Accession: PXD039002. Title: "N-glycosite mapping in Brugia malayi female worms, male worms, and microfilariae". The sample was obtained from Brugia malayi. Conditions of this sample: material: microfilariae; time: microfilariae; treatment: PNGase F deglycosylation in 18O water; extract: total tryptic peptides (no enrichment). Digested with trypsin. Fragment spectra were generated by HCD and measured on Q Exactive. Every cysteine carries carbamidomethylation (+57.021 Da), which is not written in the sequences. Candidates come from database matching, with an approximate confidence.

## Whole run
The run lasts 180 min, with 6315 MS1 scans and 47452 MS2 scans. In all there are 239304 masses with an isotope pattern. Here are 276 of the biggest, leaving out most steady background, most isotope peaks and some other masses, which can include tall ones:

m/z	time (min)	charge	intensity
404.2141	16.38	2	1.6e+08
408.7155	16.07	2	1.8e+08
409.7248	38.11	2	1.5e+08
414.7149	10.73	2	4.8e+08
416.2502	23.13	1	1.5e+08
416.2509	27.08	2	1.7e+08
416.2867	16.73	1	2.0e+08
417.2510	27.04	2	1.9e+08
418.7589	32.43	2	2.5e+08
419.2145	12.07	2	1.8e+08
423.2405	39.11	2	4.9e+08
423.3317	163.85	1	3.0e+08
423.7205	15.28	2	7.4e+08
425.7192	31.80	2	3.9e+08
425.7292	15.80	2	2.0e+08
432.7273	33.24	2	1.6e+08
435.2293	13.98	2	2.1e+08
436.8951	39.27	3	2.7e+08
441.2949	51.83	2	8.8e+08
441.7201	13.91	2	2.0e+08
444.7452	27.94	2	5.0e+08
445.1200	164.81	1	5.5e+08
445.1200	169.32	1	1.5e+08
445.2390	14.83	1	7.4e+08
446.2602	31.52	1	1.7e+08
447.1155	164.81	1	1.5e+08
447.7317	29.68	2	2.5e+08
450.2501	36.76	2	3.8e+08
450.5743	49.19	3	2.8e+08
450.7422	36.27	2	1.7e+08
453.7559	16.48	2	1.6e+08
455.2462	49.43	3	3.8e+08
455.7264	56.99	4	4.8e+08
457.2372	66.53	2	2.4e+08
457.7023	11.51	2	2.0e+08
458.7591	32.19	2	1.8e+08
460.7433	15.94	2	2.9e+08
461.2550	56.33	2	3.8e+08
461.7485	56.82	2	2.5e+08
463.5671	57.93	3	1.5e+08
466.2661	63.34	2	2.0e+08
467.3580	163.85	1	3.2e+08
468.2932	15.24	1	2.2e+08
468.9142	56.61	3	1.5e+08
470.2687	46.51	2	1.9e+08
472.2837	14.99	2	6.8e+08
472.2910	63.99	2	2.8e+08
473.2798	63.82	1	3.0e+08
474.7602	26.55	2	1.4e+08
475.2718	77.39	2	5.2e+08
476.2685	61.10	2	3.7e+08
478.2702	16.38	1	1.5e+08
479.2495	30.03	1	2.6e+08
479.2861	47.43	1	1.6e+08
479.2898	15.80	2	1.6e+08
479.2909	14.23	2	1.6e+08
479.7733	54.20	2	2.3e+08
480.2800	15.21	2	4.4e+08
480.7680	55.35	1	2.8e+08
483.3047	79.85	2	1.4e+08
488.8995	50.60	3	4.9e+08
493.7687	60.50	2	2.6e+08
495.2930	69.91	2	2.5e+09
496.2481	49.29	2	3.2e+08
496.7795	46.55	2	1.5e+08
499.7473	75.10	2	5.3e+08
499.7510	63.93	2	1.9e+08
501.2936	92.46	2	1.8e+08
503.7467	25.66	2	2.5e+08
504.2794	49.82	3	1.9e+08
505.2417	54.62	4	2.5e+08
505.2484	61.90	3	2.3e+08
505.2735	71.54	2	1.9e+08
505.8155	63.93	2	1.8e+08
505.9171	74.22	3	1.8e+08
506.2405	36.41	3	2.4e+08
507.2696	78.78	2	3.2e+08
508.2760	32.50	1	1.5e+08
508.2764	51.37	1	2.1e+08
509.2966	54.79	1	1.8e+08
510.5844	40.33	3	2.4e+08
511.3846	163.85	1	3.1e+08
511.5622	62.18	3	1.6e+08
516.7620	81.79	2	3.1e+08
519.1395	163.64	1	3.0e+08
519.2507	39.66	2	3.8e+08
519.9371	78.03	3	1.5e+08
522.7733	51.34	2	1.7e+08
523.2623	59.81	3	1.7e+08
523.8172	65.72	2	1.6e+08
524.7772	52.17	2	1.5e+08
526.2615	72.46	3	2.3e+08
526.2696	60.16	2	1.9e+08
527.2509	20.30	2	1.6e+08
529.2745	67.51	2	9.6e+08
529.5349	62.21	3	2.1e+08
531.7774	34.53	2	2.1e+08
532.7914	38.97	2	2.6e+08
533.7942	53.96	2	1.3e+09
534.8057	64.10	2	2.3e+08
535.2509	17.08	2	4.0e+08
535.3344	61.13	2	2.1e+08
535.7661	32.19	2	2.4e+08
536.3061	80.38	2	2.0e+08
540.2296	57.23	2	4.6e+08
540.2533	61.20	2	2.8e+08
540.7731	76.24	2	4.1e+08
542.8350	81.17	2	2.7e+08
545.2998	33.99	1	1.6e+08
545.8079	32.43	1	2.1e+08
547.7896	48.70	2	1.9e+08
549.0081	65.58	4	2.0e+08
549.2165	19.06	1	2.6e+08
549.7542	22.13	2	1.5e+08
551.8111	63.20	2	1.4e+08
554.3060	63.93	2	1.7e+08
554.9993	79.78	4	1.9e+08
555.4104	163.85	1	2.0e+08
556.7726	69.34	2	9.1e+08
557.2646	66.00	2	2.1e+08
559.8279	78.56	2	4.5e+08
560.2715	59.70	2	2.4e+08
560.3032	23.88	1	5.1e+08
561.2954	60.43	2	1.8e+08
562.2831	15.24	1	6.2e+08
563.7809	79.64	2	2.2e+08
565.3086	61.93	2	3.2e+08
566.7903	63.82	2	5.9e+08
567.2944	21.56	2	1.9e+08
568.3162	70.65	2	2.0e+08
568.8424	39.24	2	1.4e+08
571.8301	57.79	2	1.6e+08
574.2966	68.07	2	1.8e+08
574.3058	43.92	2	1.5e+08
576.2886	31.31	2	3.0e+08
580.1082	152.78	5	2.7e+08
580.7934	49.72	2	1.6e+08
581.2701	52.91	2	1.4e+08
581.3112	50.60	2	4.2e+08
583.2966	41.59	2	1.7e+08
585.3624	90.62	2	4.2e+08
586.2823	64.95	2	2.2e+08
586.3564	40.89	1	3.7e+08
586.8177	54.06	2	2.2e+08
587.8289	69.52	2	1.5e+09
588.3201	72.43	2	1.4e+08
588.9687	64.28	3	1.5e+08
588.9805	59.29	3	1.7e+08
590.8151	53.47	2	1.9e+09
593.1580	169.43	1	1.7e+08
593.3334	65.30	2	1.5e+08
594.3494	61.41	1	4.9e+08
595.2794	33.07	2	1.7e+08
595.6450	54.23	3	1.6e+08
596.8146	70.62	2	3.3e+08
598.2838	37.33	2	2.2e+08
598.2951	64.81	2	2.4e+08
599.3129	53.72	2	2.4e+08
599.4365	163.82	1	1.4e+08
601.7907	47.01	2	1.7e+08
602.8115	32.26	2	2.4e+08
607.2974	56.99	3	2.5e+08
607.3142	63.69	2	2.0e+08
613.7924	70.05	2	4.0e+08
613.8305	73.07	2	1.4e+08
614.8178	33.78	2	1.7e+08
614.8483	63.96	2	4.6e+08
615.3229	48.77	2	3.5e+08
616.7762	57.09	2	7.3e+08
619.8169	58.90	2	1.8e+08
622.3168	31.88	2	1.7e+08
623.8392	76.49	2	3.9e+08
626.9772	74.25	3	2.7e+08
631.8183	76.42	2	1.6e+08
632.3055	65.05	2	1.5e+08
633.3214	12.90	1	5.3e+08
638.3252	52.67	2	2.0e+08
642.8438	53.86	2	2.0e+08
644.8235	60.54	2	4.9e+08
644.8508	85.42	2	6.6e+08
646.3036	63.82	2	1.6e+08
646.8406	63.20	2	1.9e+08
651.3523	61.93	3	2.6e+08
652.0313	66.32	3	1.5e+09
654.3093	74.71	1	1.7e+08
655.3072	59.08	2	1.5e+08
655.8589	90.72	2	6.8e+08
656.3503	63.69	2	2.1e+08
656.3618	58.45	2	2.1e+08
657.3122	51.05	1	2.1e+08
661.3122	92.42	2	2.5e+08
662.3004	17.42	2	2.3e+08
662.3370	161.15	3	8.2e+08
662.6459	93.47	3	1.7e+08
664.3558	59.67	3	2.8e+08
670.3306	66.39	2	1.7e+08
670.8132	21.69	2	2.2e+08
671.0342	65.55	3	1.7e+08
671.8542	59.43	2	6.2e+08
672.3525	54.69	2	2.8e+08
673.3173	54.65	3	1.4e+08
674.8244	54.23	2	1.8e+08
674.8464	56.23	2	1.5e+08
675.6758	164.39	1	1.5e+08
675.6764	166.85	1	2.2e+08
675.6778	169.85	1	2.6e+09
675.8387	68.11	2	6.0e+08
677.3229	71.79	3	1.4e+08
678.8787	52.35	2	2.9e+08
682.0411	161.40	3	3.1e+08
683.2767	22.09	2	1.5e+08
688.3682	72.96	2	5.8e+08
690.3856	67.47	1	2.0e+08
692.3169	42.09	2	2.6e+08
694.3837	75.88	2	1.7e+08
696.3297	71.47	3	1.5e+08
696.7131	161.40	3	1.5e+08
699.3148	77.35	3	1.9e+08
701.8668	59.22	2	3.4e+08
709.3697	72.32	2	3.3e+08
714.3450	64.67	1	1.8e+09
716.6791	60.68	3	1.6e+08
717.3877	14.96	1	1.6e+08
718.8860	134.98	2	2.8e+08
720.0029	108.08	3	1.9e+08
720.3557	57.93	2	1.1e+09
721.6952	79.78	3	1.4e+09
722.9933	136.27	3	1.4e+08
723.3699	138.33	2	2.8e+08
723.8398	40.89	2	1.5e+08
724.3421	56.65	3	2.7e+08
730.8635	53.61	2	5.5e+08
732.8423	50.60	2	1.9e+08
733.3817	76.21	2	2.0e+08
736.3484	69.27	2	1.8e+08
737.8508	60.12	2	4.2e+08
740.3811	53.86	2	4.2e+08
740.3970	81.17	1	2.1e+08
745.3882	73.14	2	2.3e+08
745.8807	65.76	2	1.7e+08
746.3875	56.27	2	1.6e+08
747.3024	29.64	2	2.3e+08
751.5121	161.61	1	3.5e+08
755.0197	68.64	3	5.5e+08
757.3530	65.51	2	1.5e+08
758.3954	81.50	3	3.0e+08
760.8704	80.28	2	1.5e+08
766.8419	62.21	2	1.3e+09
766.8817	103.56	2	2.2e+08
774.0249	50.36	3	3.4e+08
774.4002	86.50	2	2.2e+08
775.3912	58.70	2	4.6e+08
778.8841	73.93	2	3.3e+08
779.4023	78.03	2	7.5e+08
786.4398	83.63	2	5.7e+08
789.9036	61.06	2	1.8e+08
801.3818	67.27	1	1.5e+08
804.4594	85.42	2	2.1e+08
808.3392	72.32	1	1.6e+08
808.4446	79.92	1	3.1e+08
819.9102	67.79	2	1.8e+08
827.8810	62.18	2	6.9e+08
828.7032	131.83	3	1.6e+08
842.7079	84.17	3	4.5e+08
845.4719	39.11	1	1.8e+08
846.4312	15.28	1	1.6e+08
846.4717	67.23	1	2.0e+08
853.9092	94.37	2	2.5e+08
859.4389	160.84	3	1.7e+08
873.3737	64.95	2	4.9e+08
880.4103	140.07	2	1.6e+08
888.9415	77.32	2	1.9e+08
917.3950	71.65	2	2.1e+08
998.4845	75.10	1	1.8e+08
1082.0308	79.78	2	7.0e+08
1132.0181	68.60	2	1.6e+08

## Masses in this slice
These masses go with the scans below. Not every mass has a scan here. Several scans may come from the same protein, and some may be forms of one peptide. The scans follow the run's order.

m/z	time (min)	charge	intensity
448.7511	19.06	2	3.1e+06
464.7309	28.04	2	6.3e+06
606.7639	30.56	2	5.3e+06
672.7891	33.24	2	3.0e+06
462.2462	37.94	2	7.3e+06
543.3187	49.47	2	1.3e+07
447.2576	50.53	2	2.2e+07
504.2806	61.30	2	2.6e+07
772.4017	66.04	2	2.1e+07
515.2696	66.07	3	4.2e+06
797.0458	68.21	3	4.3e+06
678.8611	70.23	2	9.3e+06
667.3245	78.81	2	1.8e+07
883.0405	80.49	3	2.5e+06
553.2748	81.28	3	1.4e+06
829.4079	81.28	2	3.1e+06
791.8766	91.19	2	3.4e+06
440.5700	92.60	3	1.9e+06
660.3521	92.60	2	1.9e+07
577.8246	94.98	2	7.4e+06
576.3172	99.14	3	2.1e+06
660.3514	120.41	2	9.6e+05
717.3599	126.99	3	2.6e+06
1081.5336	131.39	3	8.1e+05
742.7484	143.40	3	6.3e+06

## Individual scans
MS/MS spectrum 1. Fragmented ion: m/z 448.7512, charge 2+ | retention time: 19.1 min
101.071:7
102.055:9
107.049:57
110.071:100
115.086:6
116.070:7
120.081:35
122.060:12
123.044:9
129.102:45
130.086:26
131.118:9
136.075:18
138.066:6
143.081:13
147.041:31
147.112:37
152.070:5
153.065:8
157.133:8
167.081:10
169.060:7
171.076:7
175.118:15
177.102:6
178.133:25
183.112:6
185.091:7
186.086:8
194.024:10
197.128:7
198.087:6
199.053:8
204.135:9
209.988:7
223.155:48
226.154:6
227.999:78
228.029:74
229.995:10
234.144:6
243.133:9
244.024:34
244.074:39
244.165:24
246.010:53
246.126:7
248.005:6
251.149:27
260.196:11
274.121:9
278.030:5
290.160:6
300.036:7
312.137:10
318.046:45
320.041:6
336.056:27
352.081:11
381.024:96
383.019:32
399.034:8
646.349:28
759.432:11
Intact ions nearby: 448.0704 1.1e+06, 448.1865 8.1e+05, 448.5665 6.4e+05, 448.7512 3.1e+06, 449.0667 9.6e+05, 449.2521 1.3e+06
Possible identities:
1. HIGQSNIK (confidence 98%)
Source protein: hexokinase (Bm7152, A0A1I9G0N7)
Peak identities: imm. Q 101.071, imm. H 110.071, y1-H2O+ 129.102, y1-NH3+ 130.086, y1+ 147.112, a2+ 223.155, b2+ 251.149, y2+ 260.196, b3-H2O+ 290.160, y6+ 646.349, y7+ 759.432

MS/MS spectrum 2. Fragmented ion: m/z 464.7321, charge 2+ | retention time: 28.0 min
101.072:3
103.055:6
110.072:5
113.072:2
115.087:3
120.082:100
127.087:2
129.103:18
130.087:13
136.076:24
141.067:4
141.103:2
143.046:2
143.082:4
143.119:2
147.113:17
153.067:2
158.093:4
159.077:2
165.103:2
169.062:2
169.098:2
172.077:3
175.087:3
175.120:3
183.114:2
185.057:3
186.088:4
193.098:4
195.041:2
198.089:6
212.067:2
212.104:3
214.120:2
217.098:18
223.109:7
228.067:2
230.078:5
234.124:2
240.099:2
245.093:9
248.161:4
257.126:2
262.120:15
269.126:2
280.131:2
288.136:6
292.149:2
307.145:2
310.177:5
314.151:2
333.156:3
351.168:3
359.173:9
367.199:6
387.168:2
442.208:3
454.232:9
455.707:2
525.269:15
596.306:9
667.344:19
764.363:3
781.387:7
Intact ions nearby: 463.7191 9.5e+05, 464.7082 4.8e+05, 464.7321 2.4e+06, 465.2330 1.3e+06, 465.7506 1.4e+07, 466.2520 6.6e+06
Possible identities:
1. FNAAASGYK (confidence 99%)
Source protein: hexokinase (Bm7152, A0A1I9G0N7)
Peak identities: int(AA-CO) 115.087, imm. F 120.082, y1-H2O+ 129.103, y1-NH3+ 130.087, imm. Y 136.076, int(AS-H2O) 141.067, int(AA) 143.082, y1+ 147.113, int(NA-CO) 158.093, int(AS) 159.077, int(NA) 186.088, int(AAA) 214.120, a2+ 234.124, b2-NH3+ 245.093, int(NAA) 257.126, b2+ 262.120, y2+ 310.177, b3+ 333.156, y3+ 367.199, b4-NH3+ 387.168, y4+ 454.232, y5+ 525.269, y6+ 596.306, y7+ 667.344, y8-NH3+ 764.363, y8+ 781.387

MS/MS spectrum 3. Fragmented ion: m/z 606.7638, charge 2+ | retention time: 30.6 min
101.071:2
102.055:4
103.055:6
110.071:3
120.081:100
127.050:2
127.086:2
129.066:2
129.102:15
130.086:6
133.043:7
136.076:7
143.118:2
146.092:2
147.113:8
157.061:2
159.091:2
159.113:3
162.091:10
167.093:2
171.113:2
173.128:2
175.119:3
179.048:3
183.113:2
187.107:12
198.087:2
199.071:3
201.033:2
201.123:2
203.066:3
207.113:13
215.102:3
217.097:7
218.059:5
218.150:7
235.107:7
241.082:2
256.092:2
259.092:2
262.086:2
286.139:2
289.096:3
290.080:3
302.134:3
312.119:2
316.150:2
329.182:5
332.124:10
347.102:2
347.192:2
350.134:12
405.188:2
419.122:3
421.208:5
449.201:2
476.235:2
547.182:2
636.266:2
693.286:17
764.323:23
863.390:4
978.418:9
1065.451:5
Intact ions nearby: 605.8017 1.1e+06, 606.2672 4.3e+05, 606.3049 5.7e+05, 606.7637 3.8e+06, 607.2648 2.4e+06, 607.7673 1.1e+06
Possible identities:
1. FSDVAGCEEAK (confidence 99%)
Source protein: BMA-SPG-7, isoform d (bma-spg-7, A0A0I9NBH9)
Peak identities: int(AG-CO) 101.071, imm. E 102.055, imm. F 120.081, int(AG) 129.066, y1-H2O+ 129.102, y1-NH3+ 130.086, imm. C(cam) 133.043, int(VA-CO) 143.118, y1+ 147.113, int(VA) 171.113, int(DV-CO) 187.107, y2-NH3+ 201.123, int(SD) 203.066, a2+ 207.113, int(DV) 215.102, b2-H2O+ 217.097, int(GC) 218.059, y2+ 218.150, b2+ 235.107, int(EE-H2O) 241.082, int(EE) 259.092, int(CE-CO) 262.086, int(DVA) 286.139, int(AGC) 289.096, int(CE) 290.080, int(SDV) 302.134, y3-H2O+ 329.182, b3-H2O+ 332.124, int(GCE) 347.102, y3+ 347.192, b3+ 350.134, int(CEE) 419.122, a4+ 421.208, b4+ 449.201, y4+ 476.235, y5+ 636.266, y6+ 693.286, y7+ 764.323, y8+ 863.390, y9+ 978.418, y10+ 1065.451

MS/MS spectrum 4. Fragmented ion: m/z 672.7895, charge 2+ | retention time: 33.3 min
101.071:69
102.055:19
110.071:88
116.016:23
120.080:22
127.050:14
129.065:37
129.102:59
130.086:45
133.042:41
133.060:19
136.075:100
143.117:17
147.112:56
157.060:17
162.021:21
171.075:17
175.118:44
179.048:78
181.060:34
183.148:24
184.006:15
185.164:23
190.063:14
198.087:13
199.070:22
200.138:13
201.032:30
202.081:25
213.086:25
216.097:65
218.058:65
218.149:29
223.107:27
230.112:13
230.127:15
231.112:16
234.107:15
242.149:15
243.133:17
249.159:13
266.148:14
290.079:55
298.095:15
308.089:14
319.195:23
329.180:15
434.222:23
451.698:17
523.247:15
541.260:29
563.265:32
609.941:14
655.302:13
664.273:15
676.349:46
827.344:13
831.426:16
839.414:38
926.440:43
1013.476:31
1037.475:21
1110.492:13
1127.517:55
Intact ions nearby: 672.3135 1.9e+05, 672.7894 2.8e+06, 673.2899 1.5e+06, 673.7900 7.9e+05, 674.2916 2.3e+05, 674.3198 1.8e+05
Possible identities:
1. GCNSSYLEDTAK (confidence 99%)
Source protein: hexokinase (Bm7152, A0A1I9G0N7)
Peak identities: imm. E 102.055, y1-H2O+ 129.102, y1-NH3+ 130.086, imm. C(cam) 133.042, imm. Y 136.075, y1+ 147.112, a2+ 190.063, y2-H2O+ 200.138, b2+ 218.058, y2+ 218.149, y3+ 319.195, y4+ 434.222, y5+ 563.265, parent-NH3++ 664.273, y6+ 676.349, y7+ 839.414, y8+ 926.440, y9+ 1013.476, y10-NH3+ 1110.492, y10+ 1127.517

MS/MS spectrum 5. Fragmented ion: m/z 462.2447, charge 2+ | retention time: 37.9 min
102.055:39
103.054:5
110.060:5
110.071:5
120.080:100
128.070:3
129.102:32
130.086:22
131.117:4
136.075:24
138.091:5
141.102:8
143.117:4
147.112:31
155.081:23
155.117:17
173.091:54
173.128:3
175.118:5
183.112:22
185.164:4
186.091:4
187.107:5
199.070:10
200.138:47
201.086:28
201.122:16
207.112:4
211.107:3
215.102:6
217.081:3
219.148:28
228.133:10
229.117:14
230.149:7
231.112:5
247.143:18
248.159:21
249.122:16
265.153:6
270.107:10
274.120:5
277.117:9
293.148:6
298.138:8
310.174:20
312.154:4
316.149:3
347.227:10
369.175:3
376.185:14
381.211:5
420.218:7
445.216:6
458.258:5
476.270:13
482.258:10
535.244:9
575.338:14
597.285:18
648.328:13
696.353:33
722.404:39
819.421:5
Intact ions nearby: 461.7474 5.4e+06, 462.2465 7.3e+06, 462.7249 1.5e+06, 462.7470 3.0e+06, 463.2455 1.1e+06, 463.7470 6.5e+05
Possible identities:
1. NLVDTAYK (confidence 99%)
Source protein: BMA-SPG-7, isoform d (bma-spg-7, A0A0I9NBH9)
Peak identities: y1-H2O+ 129.102, y1-NH3+ 130.086, imm. Y 136.075, y1+ 147.112, a2+ 200.138, b2-NH3+ 211.107, b2+ 228.133, y2-NH3+ 293.148, int(VDT-H2O) 298.138, y2+ 310.174, int(VDT) 316.149, y3+ 381.211, y4+ 482.258, y5+ 597.285, y6+ 696.353

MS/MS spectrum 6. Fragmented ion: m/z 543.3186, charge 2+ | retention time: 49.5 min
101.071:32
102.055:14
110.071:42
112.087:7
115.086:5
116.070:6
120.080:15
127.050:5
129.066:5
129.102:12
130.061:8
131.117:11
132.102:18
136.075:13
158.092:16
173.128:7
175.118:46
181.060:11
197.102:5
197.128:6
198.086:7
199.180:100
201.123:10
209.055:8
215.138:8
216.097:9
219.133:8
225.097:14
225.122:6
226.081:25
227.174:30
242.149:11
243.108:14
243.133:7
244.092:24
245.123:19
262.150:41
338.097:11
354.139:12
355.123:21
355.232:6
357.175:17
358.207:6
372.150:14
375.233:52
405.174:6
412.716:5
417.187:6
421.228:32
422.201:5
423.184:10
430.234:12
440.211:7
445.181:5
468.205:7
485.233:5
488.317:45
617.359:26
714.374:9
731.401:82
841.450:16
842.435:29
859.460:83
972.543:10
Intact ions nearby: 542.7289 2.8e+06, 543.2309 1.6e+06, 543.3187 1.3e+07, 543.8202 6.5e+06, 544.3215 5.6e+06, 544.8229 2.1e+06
Possible identities:
1. LLQNEIISR (confidence 99%)
Source protein: BMA-SPG-7, isoform d (bma-spg-7, A0A0I9NBH9)
Peak identities: imm. Q 101.071, imm. E 102.055, imm. R-NH3 112.087, y1-NH3+ 158.092, int(IS-CO) 173.128, y1+ 175.118, a2+ 199.180, int(IS) 201.123, int(EI-CO) 215.138, int(NE-CO) 216.097, int(EI-H2O) 225.122, int(NE-H2O) 226.081, b2+ 227.174, int(LQ) 242.149, int(QN) 243.108, int(EI) 243.133, int(NE) 244.092, y2-NH3+ 245.123, y2+ 262.150, int(QNE-H2O) 354.139, b3+ 355.232, int(NEI) 357.175, y3-NH3+ 358.207, int(QNE) 372.150, y3+ 375.233, y7-H2O++ 421.228, y7++ 430.234, int(LQNE) 485.233, y4+ 488.317, y5+ 617.359, y6-NH3+ 714.374, y6+ 731.401, y7-H2O+ 841.450, y7-NH3+ 842.435, y7+ 859.460, y8+ 972.543

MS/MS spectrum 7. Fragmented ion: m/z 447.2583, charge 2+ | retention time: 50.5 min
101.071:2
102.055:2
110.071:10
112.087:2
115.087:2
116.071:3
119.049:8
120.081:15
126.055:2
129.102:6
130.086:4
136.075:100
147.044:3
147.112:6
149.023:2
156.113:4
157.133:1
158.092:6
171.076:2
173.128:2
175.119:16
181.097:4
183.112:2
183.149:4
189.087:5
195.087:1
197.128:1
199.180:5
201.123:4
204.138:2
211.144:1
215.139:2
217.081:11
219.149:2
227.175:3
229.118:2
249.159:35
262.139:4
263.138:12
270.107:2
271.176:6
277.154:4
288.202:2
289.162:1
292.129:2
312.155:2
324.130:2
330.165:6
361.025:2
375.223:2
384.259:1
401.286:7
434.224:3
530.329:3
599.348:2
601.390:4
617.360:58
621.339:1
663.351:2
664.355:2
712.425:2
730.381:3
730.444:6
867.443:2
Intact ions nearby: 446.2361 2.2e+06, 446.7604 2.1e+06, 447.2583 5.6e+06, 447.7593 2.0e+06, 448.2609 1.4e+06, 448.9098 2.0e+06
Possible identities:
1. YISEILR (confidence 99%)
Source protein: hexokinase (Bm7152, A0A1I9G0N7)
Peak identities: imm. E 102.055, imm. R-NH3 112.087, imm. Y 136.075, y1-NH3+ 158.092, int(IS-CO) 173.128, y1+ 175.119, int(IS-H2O) 183.112, int(SE-CO) 189.087, int(IL-CO) 199.180, int(IS) 201.123, int(SE) 217.081, int(IL) 227.175, a2+ 249.159, y2-NH3+ 271.176, b2+ 277.154, y2+ 288.202, int(ISE-H2O) 312.155, int(ISE) 330.165, y3-NH3+ 384.259, y3+ 401.286, y4+ 530.329, y5-H2O+ 599.348, y5+ 617.360, y6+ 730.444

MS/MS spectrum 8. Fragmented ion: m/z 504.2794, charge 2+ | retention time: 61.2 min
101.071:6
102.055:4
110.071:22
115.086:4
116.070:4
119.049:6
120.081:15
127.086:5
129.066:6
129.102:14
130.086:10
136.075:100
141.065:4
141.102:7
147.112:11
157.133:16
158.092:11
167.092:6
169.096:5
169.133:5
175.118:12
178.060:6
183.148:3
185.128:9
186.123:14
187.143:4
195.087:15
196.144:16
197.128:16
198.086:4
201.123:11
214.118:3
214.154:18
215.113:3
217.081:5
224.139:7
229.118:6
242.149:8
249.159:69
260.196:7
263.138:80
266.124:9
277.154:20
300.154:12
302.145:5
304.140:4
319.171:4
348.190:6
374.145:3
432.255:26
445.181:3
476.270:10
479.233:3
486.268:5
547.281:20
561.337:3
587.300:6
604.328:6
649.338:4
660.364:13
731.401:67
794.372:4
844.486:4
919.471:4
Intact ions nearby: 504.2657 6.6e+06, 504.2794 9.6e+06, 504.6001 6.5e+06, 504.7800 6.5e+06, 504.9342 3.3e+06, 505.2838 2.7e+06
Possible identities:
1. YIAIDLSGR (confidence 99%)
Source protein: hexokinase (Bm7152, A0A1I9G0N7)
Peak identities: imm. Y 136.075, int(IA-CO) 157.133, y1-NH3+ 158.092, y1+ 175.118, int(IA) 185.128, int(LS) 201.123, y2-NH3+ 215.113, int(ID) 229.118, a2+ 249.159, b2+ 277.154, int(AID) 300.154, y3-NH3+ 302.145, y3+ 319.171, b3+ 348.190, y4+ 432.255, y5+ 547.281, y6+ 660.364, y7+ 731.401, y8+ 844.486

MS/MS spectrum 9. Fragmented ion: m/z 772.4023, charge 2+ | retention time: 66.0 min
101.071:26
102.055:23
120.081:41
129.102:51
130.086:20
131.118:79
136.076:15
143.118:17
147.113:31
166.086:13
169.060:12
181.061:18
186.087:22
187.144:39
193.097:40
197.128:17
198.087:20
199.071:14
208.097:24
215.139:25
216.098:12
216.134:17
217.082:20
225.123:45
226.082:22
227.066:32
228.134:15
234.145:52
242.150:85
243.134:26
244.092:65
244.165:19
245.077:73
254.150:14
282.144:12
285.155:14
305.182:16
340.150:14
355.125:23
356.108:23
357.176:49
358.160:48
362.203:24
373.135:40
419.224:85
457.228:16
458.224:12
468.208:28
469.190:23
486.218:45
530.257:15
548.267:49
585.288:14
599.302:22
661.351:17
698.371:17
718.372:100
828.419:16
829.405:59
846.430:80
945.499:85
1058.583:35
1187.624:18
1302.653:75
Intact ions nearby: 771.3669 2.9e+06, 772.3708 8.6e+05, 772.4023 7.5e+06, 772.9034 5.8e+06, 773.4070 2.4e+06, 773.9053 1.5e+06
Possible identities:
1. IQDELVQGLEGGASK (confidence 99%)
Source protein: hexokinase (Bm7152, A0A1I9G0N7)
Peak identities: imm. Q 101.071, imm. E 102.055, y1-H2O+ 129.102, y1-NH3+ 130.086, y1+ 147.113, int(QG) 186.087, int(GAS-H2O) 198.087, int(EL-CO) 215.139, int(GAS) 216.098, y2-H2O+ 216.134, int(DE-CO) 217.082, b2-NH3+ 225.123, int(DE-H2O) 227.066, int(VQ) 228.134, y2+ 234.145, b2+ 242.150, int(EL) 243.134, int(QD) 244.092, int(DE) 245.077, int(VQG) 285.155, y3+ 305.182, b3-NH3+ 340.150, int(QDE-H2O) 355.125, b3+ 357.176, int(DEL) 358.160, y4+ 362.203, int(QDE) 373.135, y5+ 419.224, int(DELV) 457.228, a4+ 458.224, b4-H2O+ 468.208, b4-NH3+ 469.190, b4+ 486.218, y6-H2O+ 530.257, y6+ 548.267, b5+ 599.302, y7+ 661.351, b6+ 698.371, y8+ 718.372, y9-H2O+ 828.419, y9-NH3+ 829.405, y9+ 846.430, y10+ 945.499, y11+ 1058.583, y12+ 1187.624, y13+ 1302.653

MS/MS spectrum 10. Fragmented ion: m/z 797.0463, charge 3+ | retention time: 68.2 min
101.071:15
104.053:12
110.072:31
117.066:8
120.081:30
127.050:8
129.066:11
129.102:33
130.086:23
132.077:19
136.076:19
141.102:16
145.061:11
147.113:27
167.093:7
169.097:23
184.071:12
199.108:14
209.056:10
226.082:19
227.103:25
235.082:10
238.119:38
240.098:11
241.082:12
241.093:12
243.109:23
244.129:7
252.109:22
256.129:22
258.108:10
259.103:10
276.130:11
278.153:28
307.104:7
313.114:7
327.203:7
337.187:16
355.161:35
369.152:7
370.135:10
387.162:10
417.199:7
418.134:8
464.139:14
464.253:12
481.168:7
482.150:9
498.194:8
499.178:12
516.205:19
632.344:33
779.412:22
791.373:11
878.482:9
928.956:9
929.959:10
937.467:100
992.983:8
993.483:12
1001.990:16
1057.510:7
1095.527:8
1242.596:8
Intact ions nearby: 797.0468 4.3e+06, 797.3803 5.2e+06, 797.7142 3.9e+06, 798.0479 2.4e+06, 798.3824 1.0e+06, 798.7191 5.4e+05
Possible identities:
1. GSNQEPEQINHNYVFPASVMK (confidence 99%)
Source protein: hexokinase (Bm7152, A0A1I9G0N7)
Peak identities: imm. Q 101.071, imm. M 104.053, imm. H 110.072, a2+ 117.066, imm. F 120.081, b2-H2O+ 127.050, y1-H2O+ 129.102, y1-NH3+ 130.086, imm. Y 136.076, int(PA-CO) 141.102, b2+ 145.061, y1+ 147.113, int(PA) 169.097, int(EP-CO) 199.108, int(EP) 227.103, int(PAS-H2O) 238.119, int(QE-H2O) 240.098, b3-H2O+ 241.093, int(NQ) 243.109, int(NH) 252.109, int(PAS) 256.129, int(QE) 258.108, b3+ 259.103, y2+ 278.153, int(QEP) 355.161, b4-H2O+ 369.152, b4-NH3+ 370.135, b4+ 387.162, y4+ 464.253, b5-H2O+ 498.194, b5-NH3+ 499.178, b5+ 516.205, y6+ 632.344, y7+ 779.412, parent-NH3+++ 791.373, y8+ 878.482, y16-NH3++ 928.956, y16++ 937.467, y17-H2O++ 992.983, y17-NH3++ 993.483, y17++ 1001.990, y18-NH3++ 1057.510

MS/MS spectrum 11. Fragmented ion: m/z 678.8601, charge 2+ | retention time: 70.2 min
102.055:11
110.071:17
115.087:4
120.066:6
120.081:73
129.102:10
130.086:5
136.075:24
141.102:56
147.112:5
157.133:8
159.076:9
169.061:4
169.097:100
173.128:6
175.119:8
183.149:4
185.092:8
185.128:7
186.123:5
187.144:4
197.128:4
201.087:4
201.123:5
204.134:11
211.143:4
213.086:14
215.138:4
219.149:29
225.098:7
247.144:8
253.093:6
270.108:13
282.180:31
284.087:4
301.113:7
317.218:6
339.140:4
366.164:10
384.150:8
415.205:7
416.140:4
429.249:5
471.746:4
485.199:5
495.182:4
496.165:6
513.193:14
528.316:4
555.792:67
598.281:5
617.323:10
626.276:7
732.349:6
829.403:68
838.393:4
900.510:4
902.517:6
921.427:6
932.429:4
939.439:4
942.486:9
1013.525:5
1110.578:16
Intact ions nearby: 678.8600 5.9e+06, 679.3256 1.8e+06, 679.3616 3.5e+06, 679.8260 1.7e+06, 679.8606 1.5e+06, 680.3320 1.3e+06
Possible identities:
1. FVPALPDGNEIGK (confidence 99%)
Source protein: hexokinase (Bm7152, A0A1I9G0N7)
Peak identities: imm. E 102.055, imm. F 120.081, y1-H2O+ 129.102, y1-NH3+ 130.086, int(PA-CO) 141.102, y1+ 147.112, int(AL-CO) 157.133, int(PA) 169.097, int(LP-CO) 183.149, int(PD-CO) 185.092, int(AL) 185.128, y2-H2O+ 186.123, int(VP) 197.128, y2+ 204.134, int(LP) 211.143, int(PD) 213.086, a2+ 219.149, b2+ 247.144, int(PDG) 270.108, int(PAL) 282.180, int(GNE) 301.113, y3+ 317.218, int(PDGN) 384.150, y8++ 415.205, int(DGNE) 416.140, y9++ 471.746, int(PDGNE) 513.193, b5+ 528.316, y11++ 555.792, y6+ 617.323, int(PDGNEI) 626.276, y7+ 732.349, y8+ 829.403, y9+ 942.486, y10+ 1013.525, y11+ 1110.578

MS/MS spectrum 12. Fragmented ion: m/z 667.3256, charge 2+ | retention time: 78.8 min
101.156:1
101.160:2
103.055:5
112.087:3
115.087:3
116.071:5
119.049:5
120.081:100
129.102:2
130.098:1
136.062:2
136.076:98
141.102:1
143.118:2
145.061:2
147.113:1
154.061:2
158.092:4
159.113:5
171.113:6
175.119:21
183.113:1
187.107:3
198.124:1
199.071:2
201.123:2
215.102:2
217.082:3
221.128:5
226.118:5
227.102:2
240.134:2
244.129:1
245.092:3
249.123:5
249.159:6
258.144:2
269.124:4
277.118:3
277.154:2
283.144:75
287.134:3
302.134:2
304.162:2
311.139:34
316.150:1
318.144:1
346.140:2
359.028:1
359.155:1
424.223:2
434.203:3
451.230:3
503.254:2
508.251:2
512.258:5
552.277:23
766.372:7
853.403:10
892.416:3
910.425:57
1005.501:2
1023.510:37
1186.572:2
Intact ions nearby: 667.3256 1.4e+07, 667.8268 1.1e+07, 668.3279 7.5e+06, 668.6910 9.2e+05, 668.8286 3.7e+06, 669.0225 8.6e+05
Possible identities:
1. FYIGSVDTFER (confidence 99%)
Source protein: BMA-SPG-7, isoform d (bma-spg-7, A0A0I9NBH9)
Peak identities: imm. R-NH3 112.087, imm. F 120.081, imm. Y 136.076, int(IG-CO) 143.118, int(GS) 145.061, y1-NH3+ 158.092, int(SV-CO) 159.113, int(IG) 171.113, y1+ 175.119, int(SV) 187.107, int(DT-H2O) 199.071, int(VD) 215.102, int(DT) 217.082, int(TF-CO) 221.128, int(GSV-H2O) 226.118, int(IGS-H2O) 240.134, int(GSV) 244.129, int(TF) 249.123, int(YI-CO) 249.159, int(IGS) 258.144, int(FE) 277.118, int(YI) 277.154, a2+ 283.144, y2-NH3+ 287.134, int(SVD) 302.134, y2+ 304.162, b2+ 311.139, int(VDT) 316.150, int(GSVD) 359.155, b3+ 424.223, y3-NH3+ 434.203, y3+ 451.230, y9-H2O++ 503.254, y9++ 512.258, y4+ 552.277, y6+ 766.372, y7+ 853.403, y8-H2O+ 892.416, y8+ 910.425, y9-H2O+ 1005.501, y9+ 1023.510, y10+ 1186.572

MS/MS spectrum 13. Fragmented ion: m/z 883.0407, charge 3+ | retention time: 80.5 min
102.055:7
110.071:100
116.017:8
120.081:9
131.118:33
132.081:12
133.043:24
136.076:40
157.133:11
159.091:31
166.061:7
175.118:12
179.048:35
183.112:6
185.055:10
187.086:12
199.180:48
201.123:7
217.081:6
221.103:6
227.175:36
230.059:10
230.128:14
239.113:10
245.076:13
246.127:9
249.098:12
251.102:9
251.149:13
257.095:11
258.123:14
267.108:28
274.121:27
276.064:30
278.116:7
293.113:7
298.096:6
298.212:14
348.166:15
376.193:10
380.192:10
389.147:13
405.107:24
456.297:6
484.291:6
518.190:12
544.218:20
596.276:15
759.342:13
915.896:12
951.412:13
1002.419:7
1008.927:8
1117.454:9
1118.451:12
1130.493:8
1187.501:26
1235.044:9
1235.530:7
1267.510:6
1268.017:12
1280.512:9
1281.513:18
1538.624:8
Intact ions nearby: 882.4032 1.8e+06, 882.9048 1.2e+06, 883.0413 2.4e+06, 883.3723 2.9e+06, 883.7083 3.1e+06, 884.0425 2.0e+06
Possible identities:
1. ICDELDAPSHCTADYEIIHEVC (confidence 90%)
Source protein: hexokinase (Bm7152, A0A1I9G0N7)
Peak identities: imm. E 102.055, imm. H 110.071, imm. C(cam) 133.043, imm. Y 136.076, y1+ 179.048, a2+ 246.127, b2+ 274.121, y2+ 278.116, int(IHE) 380.192, b3+ 389.147, int(CDE) 405.107, b4+ 518.190, y4+ 544.218, y15++ 915.896, y16++ 951.412, y17++ 1008.927, y20++ 1187.501, b21++ 1235.044, y21++ 1267.510, y21++ isotope 1268.017, b11-H2O+ 1280.512

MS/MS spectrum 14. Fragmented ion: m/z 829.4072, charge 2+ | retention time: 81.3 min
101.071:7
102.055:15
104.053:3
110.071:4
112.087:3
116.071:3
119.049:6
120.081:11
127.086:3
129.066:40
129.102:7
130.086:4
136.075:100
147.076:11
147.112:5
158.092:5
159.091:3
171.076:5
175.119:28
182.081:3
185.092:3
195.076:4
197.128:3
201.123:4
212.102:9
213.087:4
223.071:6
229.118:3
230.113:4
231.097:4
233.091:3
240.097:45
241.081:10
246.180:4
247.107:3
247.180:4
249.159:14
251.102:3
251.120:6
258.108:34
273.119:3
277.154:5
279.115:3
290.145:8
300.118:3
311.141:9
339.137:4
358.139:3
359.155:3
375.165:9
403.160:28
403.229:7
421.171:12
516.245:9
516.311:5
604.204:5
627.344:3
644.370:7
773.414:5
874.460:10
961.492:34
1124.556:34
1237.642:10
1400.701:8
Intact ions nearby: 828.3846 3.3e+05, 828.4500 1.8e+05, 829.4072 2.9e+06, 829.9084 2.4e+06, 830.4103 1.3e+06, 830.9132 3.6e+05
Possible identities:
1. EQYLYSTEQLLDR (confidence 99%)
Source protein: BMA-SPG-7, isoform d (bma-spg-7, A0A0I9NBH9)
Peak identities: imm. Q 101.071, a1+ 102.055, imm. R-NH3 112.087, imm. Y 136.075, y1-NH3+ 158.092, y1+ 175.119, int(LD-CO) 201.123, int(TE-H2O) 213.087, int(LD) 229.118, a2+ 230.113, int(TE) 231.097, int(YS-H2O) 233.091, b2-H2O+ 240.097, b2-NH3+ 241.081, int(YL-CO) 249.159, int(YS) 251.102, b2+ 258.108, y2-NH3+ 273.119, int(YL) 277.154, y2+ 290.145, int(TEQ) 359.155, b3-H2O+ 403.160, y3+ 403.229, b3+ 421.171, b4-H2O+ 516.245, y4+ 516.311, y5-NH3+ 627.344, y5+ 644.370, y6+ 773.414, y7+ 874.460, y8+ 961.492, y9+ 1124.556, y10+ 1237.642, y11+ 1400.701

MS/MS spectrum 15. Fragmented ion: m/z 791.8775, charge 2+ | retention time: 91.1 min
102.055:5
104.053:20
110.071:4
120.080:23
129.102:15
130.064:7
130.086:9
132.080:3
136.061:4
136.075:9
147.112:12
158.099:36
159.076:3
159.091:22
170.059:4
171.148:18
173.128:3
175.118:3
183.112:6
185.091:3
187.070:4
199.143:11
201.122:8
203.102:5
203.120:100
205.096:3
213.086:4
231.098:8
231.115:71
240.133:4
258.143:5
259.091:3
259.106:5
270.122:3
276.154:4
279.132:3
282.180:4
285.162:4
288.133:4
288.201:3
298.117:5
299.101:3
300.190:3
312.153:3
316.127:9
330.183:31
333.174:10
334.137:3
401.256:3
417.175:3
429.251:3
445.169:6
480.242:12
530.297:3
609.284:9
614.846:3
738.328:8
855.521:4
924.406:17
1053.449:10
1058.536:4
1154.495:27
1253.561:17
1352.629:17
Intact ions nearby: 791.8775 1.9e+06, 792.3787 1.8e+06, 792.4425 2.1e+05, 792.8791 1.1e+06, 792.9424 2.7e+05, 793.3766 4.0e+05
Possible identities:
1. MVVVTEWEEFGEK (confidence 99%)
Source protein: hexokinase (Bm7152, A0A1I9G0N7)
Peak identities: imm. E 102.055, imm. M 104.053, imm. F 120.080, y1-H2O+ 129.102, y1-NH3+ 130.086, y1+ 147.112, int(GE-CO) 159.076, imm. W 159.091, int(VV-CO) 171.148, int(VT-CO) 173.128, int(VT-H2O) 183.112, int(GE) 187.070, int(VV) 199.143, int(VT) 201.122, int(TE-CO) 203.102, a2+ 203.120, int(FG) 205.096, int(TE-H2O) 213.086, int(TE) 231.098, b2+ 231.115, y2-H2O+ 258.143, int(EE) 259.091, y2+ 276.154, int(VVT-H2O) 282.180, int(EW-CO) 288.133, int(EW-H2O) 298.117, int(VVT) 300.190, int(EW) 316.127, b3+ 330.183, y3+ 333.174, int(EFG) 334.137, a4+ 401.256, int(TEW) 417.175, b4+ 429.251, int(EWE) 445.169, y4+ 480.242, b5+ 530.297, y5+ 609.284, y6+ 738.328, y7+ 924.406, y8+ 1053.449, y9+ 1154.495, y10+ 1253.561, y11+ 1352.629

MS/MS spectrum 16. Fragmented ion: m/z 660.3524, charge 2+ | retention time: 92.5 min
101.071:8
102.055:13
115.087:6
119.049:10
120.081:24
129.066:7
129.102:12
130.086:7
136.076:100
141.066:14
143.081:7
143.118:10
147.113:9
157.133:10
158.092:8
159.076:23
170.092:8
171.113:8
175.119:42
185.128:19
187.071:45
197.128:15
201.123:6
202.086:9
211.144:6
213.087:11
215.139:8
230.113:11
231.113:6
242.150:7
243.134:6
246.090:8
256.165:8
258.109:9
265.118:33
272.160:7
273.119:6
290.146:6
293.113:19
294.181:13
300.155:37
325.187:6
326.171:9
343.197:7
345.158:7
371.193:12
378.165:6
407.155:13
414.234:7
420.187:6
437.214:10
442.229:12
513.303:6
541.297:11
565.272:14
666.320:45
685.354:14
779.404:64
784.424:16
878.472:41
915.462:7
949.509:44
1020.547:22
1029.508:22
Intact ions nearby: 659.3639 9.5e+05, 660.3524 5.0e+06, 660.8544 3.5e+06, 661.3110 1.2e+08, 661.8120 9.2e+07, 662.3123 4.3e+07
Possible identities:
1. GELAAVLTQFDR (confidence 99%)
Source protein: hexokinase (Bm7152, A0A1I9G0N7)
Peak identities: imm. Q 101.071, imm. E 102.055, int(AA-CO) 115.087, imm. F 120.081, int(AA) 143.081, int(AV-CO) 143.118, int(LA-CO) 157.133, y1-NH3+ 158.092, a2+ 159.076, int(AV) 171.113, y1+ 175.119, int(LA) 185.128, b2+ 187.071, int(LT-H2O) 197.128, int(LT) 215.139, int(TQ) 230.113, int(AAV) 242.150, int(EL) 243.134, int(LAA) 256.165, a3+ 272.160, y2-NH3+ 273.119, y2+ 290.146, b3+ 300.155, a4+ 343.197, b4+ 371.193, a5+ 414.234, y3-NH3+ 420.187, y3+ 437.214, b5+ 442.229, a6+ 513.303, b6+ 541.297, y4+ 565.272, y5+ 666.320, y6+ 779.404, y7+ 878.472, y8+ 949.509, y9+ 1020.547
Looks chimeric with: YENMVYDIFK, 2+, precursor 661.31. Ions: y1+ 147.113, b2+ 293.113, y2+ 294.181, b3+ 407.155, y5+ 685.354, y6+ 784.424, y7+ 915.462, y8+ 1029.508

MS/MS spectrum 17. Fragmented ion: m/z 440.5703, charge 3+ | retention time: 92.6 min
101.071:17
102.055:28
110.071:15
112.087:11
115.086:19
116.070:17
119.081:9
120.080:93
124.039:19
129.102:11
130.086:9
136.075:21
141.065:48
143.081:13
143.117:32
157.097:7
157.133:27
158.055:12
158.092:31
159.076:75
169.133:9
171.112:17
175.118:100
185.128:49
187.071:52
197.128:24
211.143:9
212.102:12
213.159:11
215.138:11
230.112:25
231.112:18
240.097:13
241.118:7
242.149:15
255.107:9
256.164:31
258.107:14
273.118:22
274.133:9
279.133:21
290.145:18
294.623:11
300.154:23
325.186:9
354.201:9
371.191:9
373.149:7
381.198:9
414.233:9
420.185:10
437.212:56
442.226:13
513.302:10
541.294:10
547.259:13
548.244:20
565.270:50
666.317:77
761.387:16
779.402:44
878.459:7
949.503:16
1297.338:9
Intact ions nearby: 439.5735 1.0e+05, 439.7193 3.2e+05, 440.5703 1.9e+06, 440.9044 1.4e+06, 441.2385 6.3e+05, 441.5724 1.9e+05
Same neutral mass as scan 16, at another charge and at about the same time. Recurring here: that scan's b6+, y1+, y2+, y3+, y4+, y5+, y6+ and y8+.
Possible identities:
1. GELAAVLTQFDR (confidence 99%)
Source protein: hexokinase (Bm7152, A0A1I9G0N7)
Peak identities: imm. Q 101.071, imm. E 102.055, imm. R-NH3 112.087, int(AA-CO) 115.086, imm. F 120.080, int(AA) 143.081, int(AV-CO) 143.117, int(LA-CO) 157.133, y1-NH3+ 158.092, a2+ 159.076, int(AV) 171.112, y1+ 175.118, int(LA) 185.128, b2+ 187.071, int(LT-H2O) 197.128, int(TQ-H2O) 212.102, int(VL) 213.159, int(LT) 215.138, int(TQ) 230.112, int(AAV) 242.149, int(LAA) 256.164, y2-NH3+ 273.118, y4-H2O++ 274.133, y2+ 290.145, b3+ 300.154, b4+ 371.191, y6-H2O++ 381.198, a5+ 414.233, y3-NH3+ 420.185, y3+ 437.212, b5+ 442.226, a6+ 513.302, b6+ 541.294, y4-H2O+ 547.259, y4-NH3+ 548.244, y4+ 565.270, y5+ 666.317, y6-H2O+ 761.387, y6+ 779.402, y8+ 949.503

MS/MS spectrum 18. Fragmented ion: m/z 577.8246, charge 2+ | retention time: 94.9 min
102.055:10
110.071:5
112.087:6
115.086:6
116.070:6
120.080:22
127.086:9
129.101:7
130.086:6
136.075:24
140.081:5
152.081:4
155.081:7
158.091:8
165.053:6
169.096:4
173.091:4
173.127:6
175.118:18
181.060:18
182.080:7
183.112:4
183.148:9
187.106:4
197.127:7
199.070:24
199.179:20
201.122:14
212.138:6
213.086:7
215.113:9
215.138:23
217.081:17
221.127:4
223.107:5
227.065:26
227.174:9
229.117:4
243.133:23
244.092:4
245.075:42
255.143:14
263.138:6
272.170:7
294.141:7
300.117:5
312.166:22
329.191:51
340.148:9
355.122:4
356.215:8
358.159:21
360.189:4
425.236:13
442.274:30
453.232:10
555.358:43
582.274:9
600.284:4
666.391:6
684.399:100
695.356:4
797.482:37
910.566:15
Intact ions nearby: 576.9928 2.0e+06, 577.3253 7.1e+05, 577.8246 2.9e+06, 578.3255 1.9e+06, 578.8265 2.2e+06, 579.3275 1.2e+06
Possible identities:
1. EDLIELLGPR (confidence 99%)
Source protein: BMA-SPG-7, isoform d (bma-spg-7, A0A0I9NBH9)
Peak identities: a1+ 102.055, imm. R-NH3 112.087, int(GP-CO) 127.086, int(GP) 155.081, y1-NH3+ 158.091, y1+ 175.118, int(LI-CO) 199.179, int(DL-CO) 201.122, int(IE-CO) 215.138, a2+ 217.081, b2-H2O+ 227.065, int(LI) 227.174, int(DL) 229.117, int(IE) 243.133, b2+ 245.075, y2-NH3+ 255.143, y2+ 272.170, y3-NH3+ 312.166, y3+ 329.191, b3-H2O+ 340.148, int(LIE) 356.215, b3+ 358.159, y4+ 442.274, b4-H2O+ 453.232, y5+ 555.358, b5-H2O+ 582.274, b5+ 600.284, y6-H2O+ 666.391, y6+ 684.399, b6-H2O+ 695.356, y7+ 797.482, y8+ 910.566

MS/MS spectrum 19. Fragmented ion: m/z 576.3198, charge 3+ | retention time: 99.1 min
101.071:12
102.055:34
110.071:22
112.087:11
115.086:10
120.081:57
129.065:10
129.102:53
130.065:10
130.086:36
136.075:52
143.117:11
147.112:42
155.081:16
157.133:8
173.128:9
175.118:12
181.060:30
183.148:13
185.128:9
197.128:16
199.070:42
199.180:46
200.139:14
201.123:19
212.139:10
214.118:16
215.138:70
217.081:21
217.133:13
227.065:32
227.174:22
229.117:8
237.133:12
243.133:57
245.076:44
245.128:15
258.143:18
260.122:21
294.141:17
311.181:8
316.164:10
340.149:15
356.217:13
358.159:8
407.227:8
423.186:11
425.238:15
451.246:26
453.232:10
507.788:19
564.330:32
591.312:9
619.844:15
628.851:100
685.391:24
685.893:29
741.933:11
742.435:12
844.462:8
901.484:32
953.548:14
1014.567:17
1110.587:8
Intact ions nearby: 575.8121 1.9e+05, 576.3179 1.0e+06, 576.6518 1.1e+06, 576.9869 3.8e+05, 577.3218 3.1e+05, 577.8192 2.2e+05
Relative to scan 18, this peptide measures about 572.30 Da heavier. Shared peaks include scan 18's b2+ and b3+. Moved by the same mass: scan 18's y2+ to 844.462 (y7+ here), y3+ to 901.484 (y8+ here), y4+ to 1014.567 (y9+ here).
Possible identities:
1. EDLIELLGPRPFAEK (confidence 99%)
Source protein: BMA-SPG-7, isoform d (bma-spg-7, A0A0I9NBH9)
Peak identities: a1+ 102.055, imm. R-NH3 112.087, imm. F 120.081, y1-H2O+ 129.102, y1-NH3+ 130.086, y1+ 147.112, int(GP) 155.081, int(LI-CO) 199.180, int(DL-CO) 201.123, int(IE-CO) 215.138, a2+ 217.081, int(PF-CO) 217.133, b2-H2O+ 227.065, int(LI) 227.174, int(DL) 229.117, int(IE) 243.133, b2+ 245.076, int(PF) 245.128, y2-H2O+ 258.143, int(GPR) 311.181, int(PFA) 316.164, b3-H2O+ 340.149, int(LIE) 356.217, b3+ 358.159, y8++ 451.246, b4-H2O+ 453.232, y9++ 507.788, y10++ 564.330, y5+ 591.312, y11-H2O++ 619.844, y11++ 628.851, y12++ 685.391, y12++ isotope 685.893, y13++ 741.933, y13++ isotope 742.435, y7+ 844.462, y8+ 901.484, y9+ 1014.567

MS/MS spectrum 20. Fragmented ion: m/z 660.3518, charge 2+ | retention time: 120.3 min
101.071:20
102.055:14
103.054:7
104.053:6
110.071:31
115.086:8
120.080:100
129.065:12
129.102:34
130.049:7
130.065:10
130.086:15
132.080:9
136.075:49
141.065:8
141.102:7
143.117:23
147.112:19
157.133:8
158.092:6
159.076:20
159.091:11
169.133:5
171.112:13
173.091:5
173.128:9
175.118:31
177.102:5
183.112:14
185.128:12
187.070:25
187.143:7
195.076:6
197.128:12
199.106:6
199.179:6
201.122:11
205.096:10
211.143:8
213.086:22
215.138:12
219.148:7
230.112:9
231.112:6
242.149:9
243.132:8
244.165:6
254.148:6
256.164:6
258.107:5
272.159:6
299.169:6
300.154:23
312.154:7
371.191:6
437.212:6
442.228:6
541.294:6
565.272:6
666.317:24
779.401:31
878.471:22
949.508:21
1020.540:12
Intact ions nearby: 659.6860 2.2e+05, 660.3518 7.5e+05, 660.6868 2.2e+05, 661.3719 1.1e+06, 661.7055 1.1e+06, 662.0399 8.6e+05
The same neutral mass as scan 17, at another charge, but 28 min later. Shared peaks include scan 17's b5+, b6+, y1+, y3+, y4+, y5+, y6+ and y8+.
Possible identities:
1. GELAAVLTQFDR (confidence 99%)
Source protein: hexokinase (Bm7152, A0A1I9G0N7)
Peak identities: imm. Q 101.071, imm. E 102.055, imm. F 120.080, y1-NH3+ 158.092, a2+ 159.076, y1+ 175.118, b2+ 187.070, int(AAV) 242.149, int(LAA) 256.164, a3+ 272.159, b3+ 300.154, b4+ 371.191, y3+ 437.212, b5+ 442.228, b6+ 541.294, y4+ 565.272, y5+ 666.317, y6+ 779.401, y7+ 878.471, y8+ 949.508, y9+ 1020.540

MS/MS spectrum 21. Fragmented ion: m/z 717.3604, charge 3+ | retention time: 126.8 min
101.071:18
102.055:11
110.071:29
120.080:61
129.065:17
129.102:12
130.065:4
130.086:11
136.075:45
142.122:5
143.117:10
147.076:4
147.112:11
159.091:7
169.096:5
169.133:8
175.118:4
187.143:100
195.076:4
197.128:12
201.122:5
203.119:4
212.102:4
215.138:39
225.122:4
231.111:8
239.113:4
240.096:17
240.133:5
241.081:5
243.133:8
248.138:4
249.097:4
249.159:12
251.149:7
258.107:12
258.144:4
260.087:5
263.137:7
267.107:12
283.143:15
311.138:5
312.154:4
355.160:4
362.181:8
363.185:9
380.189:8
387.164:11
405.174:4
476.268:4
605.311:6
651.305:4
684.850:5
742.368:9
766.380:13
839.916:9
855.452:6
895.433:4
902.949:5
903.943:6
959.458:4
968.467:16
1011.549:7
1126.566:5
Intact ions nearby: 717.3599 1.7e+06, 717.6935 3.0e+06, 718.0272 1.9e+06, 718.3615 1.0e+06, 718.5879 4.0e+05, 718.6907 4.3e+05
Possible identities:
1. TLEQFYIEDGVLHEISEK (confidence 99%)
Source protein: hexokinase (Bm7152, A0A1I9G0N7)
Peak identities: imm. Q 101.071, imm. E 102.055, imm. H 110.071, imm. F 120.080, y1-H2O+ 129.102, y1-NH3+ 130.086, imm. Y 136.075, y1+ 147.112, a2+ 187.143, b2-H2O+ 197.128, int(IS) 201.122, b2+ 215.138, int(LE-H2O) 225.122, int(HE-CO) 239.113, int(EQ-H2O) 240.096, int(LE) 243.133, int(HE-H2O) 249.097, int(LH) 251.149, int(EQ) 258.107, y2-H2O+ 258.144, int(HE) 267.107, int(FY-CO) 283.143, int(FY) 311.138, int(LHE-H2O) 362.181, y3+ 363.185, int(LHE) 380.189, int(EQF-H2O) 387.164, int(EQF) 405.174, y4+ 476.268, y5+ 605.311, y12++ 684.850, y6+ 742.368, y13++ 766.380, y14++ 839.916, y7+ 855.452, y15-NH3++ 895.433, y15++ 903.943, y16-H2O++ 959.458, y16++ 968.467, y9+ 1011.549, y10+ 1126.566

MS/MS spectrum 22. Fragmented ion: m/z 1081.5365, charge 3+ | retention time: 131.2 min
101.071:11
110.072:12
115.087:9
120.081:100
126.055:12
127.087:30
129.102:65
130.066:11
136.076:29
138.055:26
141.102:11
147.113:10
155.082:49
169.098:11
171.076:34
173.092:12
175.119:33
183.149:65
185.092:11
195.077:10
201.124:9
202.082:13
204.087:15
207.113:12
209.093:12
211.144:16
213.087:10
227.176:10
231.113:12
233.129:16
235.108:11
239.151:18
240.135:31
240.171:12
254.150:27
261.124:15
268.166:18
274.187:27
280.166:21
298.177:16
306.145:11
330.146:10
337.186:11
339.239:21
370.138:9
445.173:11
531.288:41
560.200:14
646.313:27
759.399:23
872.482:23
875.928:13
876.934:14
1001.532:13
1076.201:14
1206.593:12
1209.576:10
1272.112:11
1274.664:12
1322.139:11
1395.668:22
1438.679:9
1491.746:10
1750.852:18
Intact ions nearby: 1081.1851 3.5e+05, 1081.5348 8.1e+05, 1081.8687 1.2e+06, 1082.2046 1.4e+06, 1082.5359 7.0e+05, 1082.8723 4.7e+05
Possible identities:
1. VGPLSFTEGSNFQKPYSETTAELIDQEVR (confidence 90%)
Source protein: BMA-SPG-7, isoform d (bma-spg-7, A0A0I9NBH9)
Peak identities: imm. Q 101.071, imm. F 120.081, a2+ 129.102, imm. Y 136.076, y1+ 175.119, b3+ 254.150, int(GPL) 268.166, y2+ 274.187, int(PLS-H2O) 280.166, int(PLS) 298.177, y4+ 531.288, y5+ 646.313, y6+ 759.399, y7+ 872.482, y15++ 875.928, b16++ 876.934, y8+ 1001.532, y21++ 1206.593, y11+ 1274.664, y25++ 1438.679, y15+ 1750.852

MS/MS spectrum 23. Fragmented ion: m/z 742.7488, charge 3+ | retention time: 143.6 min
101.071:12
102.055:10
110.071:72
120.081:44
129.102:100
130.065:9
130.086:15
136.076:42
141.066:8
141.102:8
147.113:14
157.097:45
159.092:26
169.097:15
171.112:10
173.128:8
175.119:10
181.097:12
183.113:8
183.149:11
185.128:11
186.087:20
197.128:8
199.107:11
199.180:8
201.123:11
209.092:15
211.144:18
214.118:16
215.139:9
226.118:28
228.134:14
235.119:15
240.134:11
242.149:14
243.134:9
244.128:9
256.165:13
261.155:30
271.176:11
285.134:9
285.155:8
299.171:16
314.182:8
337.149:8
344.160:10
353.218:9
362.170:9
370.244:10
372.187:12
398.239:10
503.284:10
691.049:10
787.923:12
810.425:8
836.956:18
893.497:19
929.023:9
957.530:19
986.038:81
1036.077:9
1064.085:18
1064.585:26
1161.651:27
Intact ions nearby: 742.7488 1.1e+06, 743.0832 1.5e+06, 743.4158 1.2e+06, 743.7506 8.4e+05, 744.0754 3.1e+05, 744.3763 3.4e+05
Possible identities:
1. VGVGGALVQFHPTYLALLENK (confidence 99%)
Source protein: hexokinase (Bm7152, A0A1I9G0N7)
Peak identities: imm. Q 101.071, imm. E 102.055, imm. H 110.071, imm. F 120.081, a2+ 129.102, y1-NH3+ 130.086, imm. Y 136.076, y1+ 147.113, b2+ 157.097, int(PT-CO) 171.112, int(PT-H2O) 181.097, int(AL) 185.128, int(GGA) 186.087, int(PT) 199.107, int(GVG) 214.118, int(LE-CO) 215.139, int(VQ) 228.134, int(HP) 235.119, int(GAL) 242.149, int(LE) 243.134, y2-NH3+ 244.128, b3+ 256.165, y2+ 261.155, int(FH) 285.134, int(VGGA) 285.155, int(GGAL) 299.171, int(PTY-H2O) 344.160, int(PTY) 362.170, y3-H2O+ 372.187, y4+ 503.284, y14++ 836.956, y15++ 893.497, y16++ 929.023, y17++ 957.530, y18++ 986.038, y20++ 1064.085, y20++ isotope 1064.585, y10+ 1161.651

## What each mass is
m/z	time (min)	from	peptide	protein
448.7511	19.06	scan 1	HIGQSNIK	hexokinase (A0A1I9G0N7)
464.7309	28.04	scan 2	FNAAASGYK	hexokinase (A0A1I9G0N7)
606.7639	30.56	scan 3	FSDVAGCEEAK	bma-spg-7
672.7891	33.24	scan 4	GCNSSYLEDTAK	hexokinase (A0A1I9G0N7)
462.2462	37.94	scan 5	NLVDTAYK	bma-spg-7
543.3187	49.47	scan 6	LLQNEIISR	bma-spg-7
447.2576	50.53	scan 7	YISEILR	hexokinase (A0A1I9G0N7)
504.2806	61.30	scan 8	YIAIDLSGR	hexokinase (A0A1I9G0N7)
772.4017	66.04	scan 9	IQDELVQGLEGGASK	hexokinase (A0A1I9G0N7)
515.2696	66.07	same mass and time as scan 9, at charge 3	IQDELVQGLEGGASK	hexokinase (A0A1I9G0N7)
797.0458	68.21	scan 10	GSNQEPEQINHNYVFPASVMK	hexokinase (A0A1I9G0N7)
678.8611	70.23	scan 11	FVPALPDGNEIGK	hexokinase (A0A1I9G0N7)
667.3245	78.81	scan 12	FYIGSVDTFER	bma-spg-7
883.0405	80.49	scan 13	ICDELDAPSHCTADYEIIHEVC	hexokinase (A0A1I9G0N7)
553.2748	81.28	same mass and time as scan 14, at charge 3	EQYLYSTEQLLDR	bma-spg-7
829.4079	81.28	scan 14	EQYLYSTEQLLDR	bma-spg-7
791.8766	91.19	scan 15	MVVVTEWEEFGEK	hexokinase (A0A1I9G0N7)
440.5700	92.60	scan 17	GELAAVLTQFDR	hexokinase (A0A1I9G0N7)
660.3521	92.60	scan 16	GELAAVLTQFDR	hexokinase (A0A1I9G0N7)
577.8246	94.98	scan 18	EDLIELLGPR	bma-spg-7
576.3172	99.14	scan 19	EDLIELLGPRPFAEK	bma-spg-7
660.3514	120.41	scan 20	GELAAVLTQFDR	hexokinase (A0A1I9G0N7)
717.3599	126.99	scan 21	TLEQFYIEDGVLHEISEK	hexokinase (A0A1I9G0N7)
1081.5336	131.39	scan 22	VGPLSFTEGSNFQKPYSETTAELIDQEVR	bma-spg-7
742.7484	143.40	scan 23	VGVGGALVQFHPTYLALLENK	hexokinase (A0A1I9G0N7)

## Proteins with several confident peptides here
- Scans 1, 2, 4, 7, 8, 9, 10, 11, 13, 15, 16, 17, 20, 21 and 23: 13 peptides of hexokinase (Bm7152, A0A1I9G0N7). These scans cover residues 58-90, 99-120, 131-151, 265-276, 280-288, 292-316, 375-381, 393-414 and 435-463 of its 1181 residues.
- Scans 3, 5, 6, 12, 14, 18, 19 and 22: 8 peptides of BMA-SPG-7, isoform d (bma-spg-7, A0A0I9NBH9). These scans cover residues 225-235, 334-344, 638-650, 696-732 and 752-775 of its 828 residues.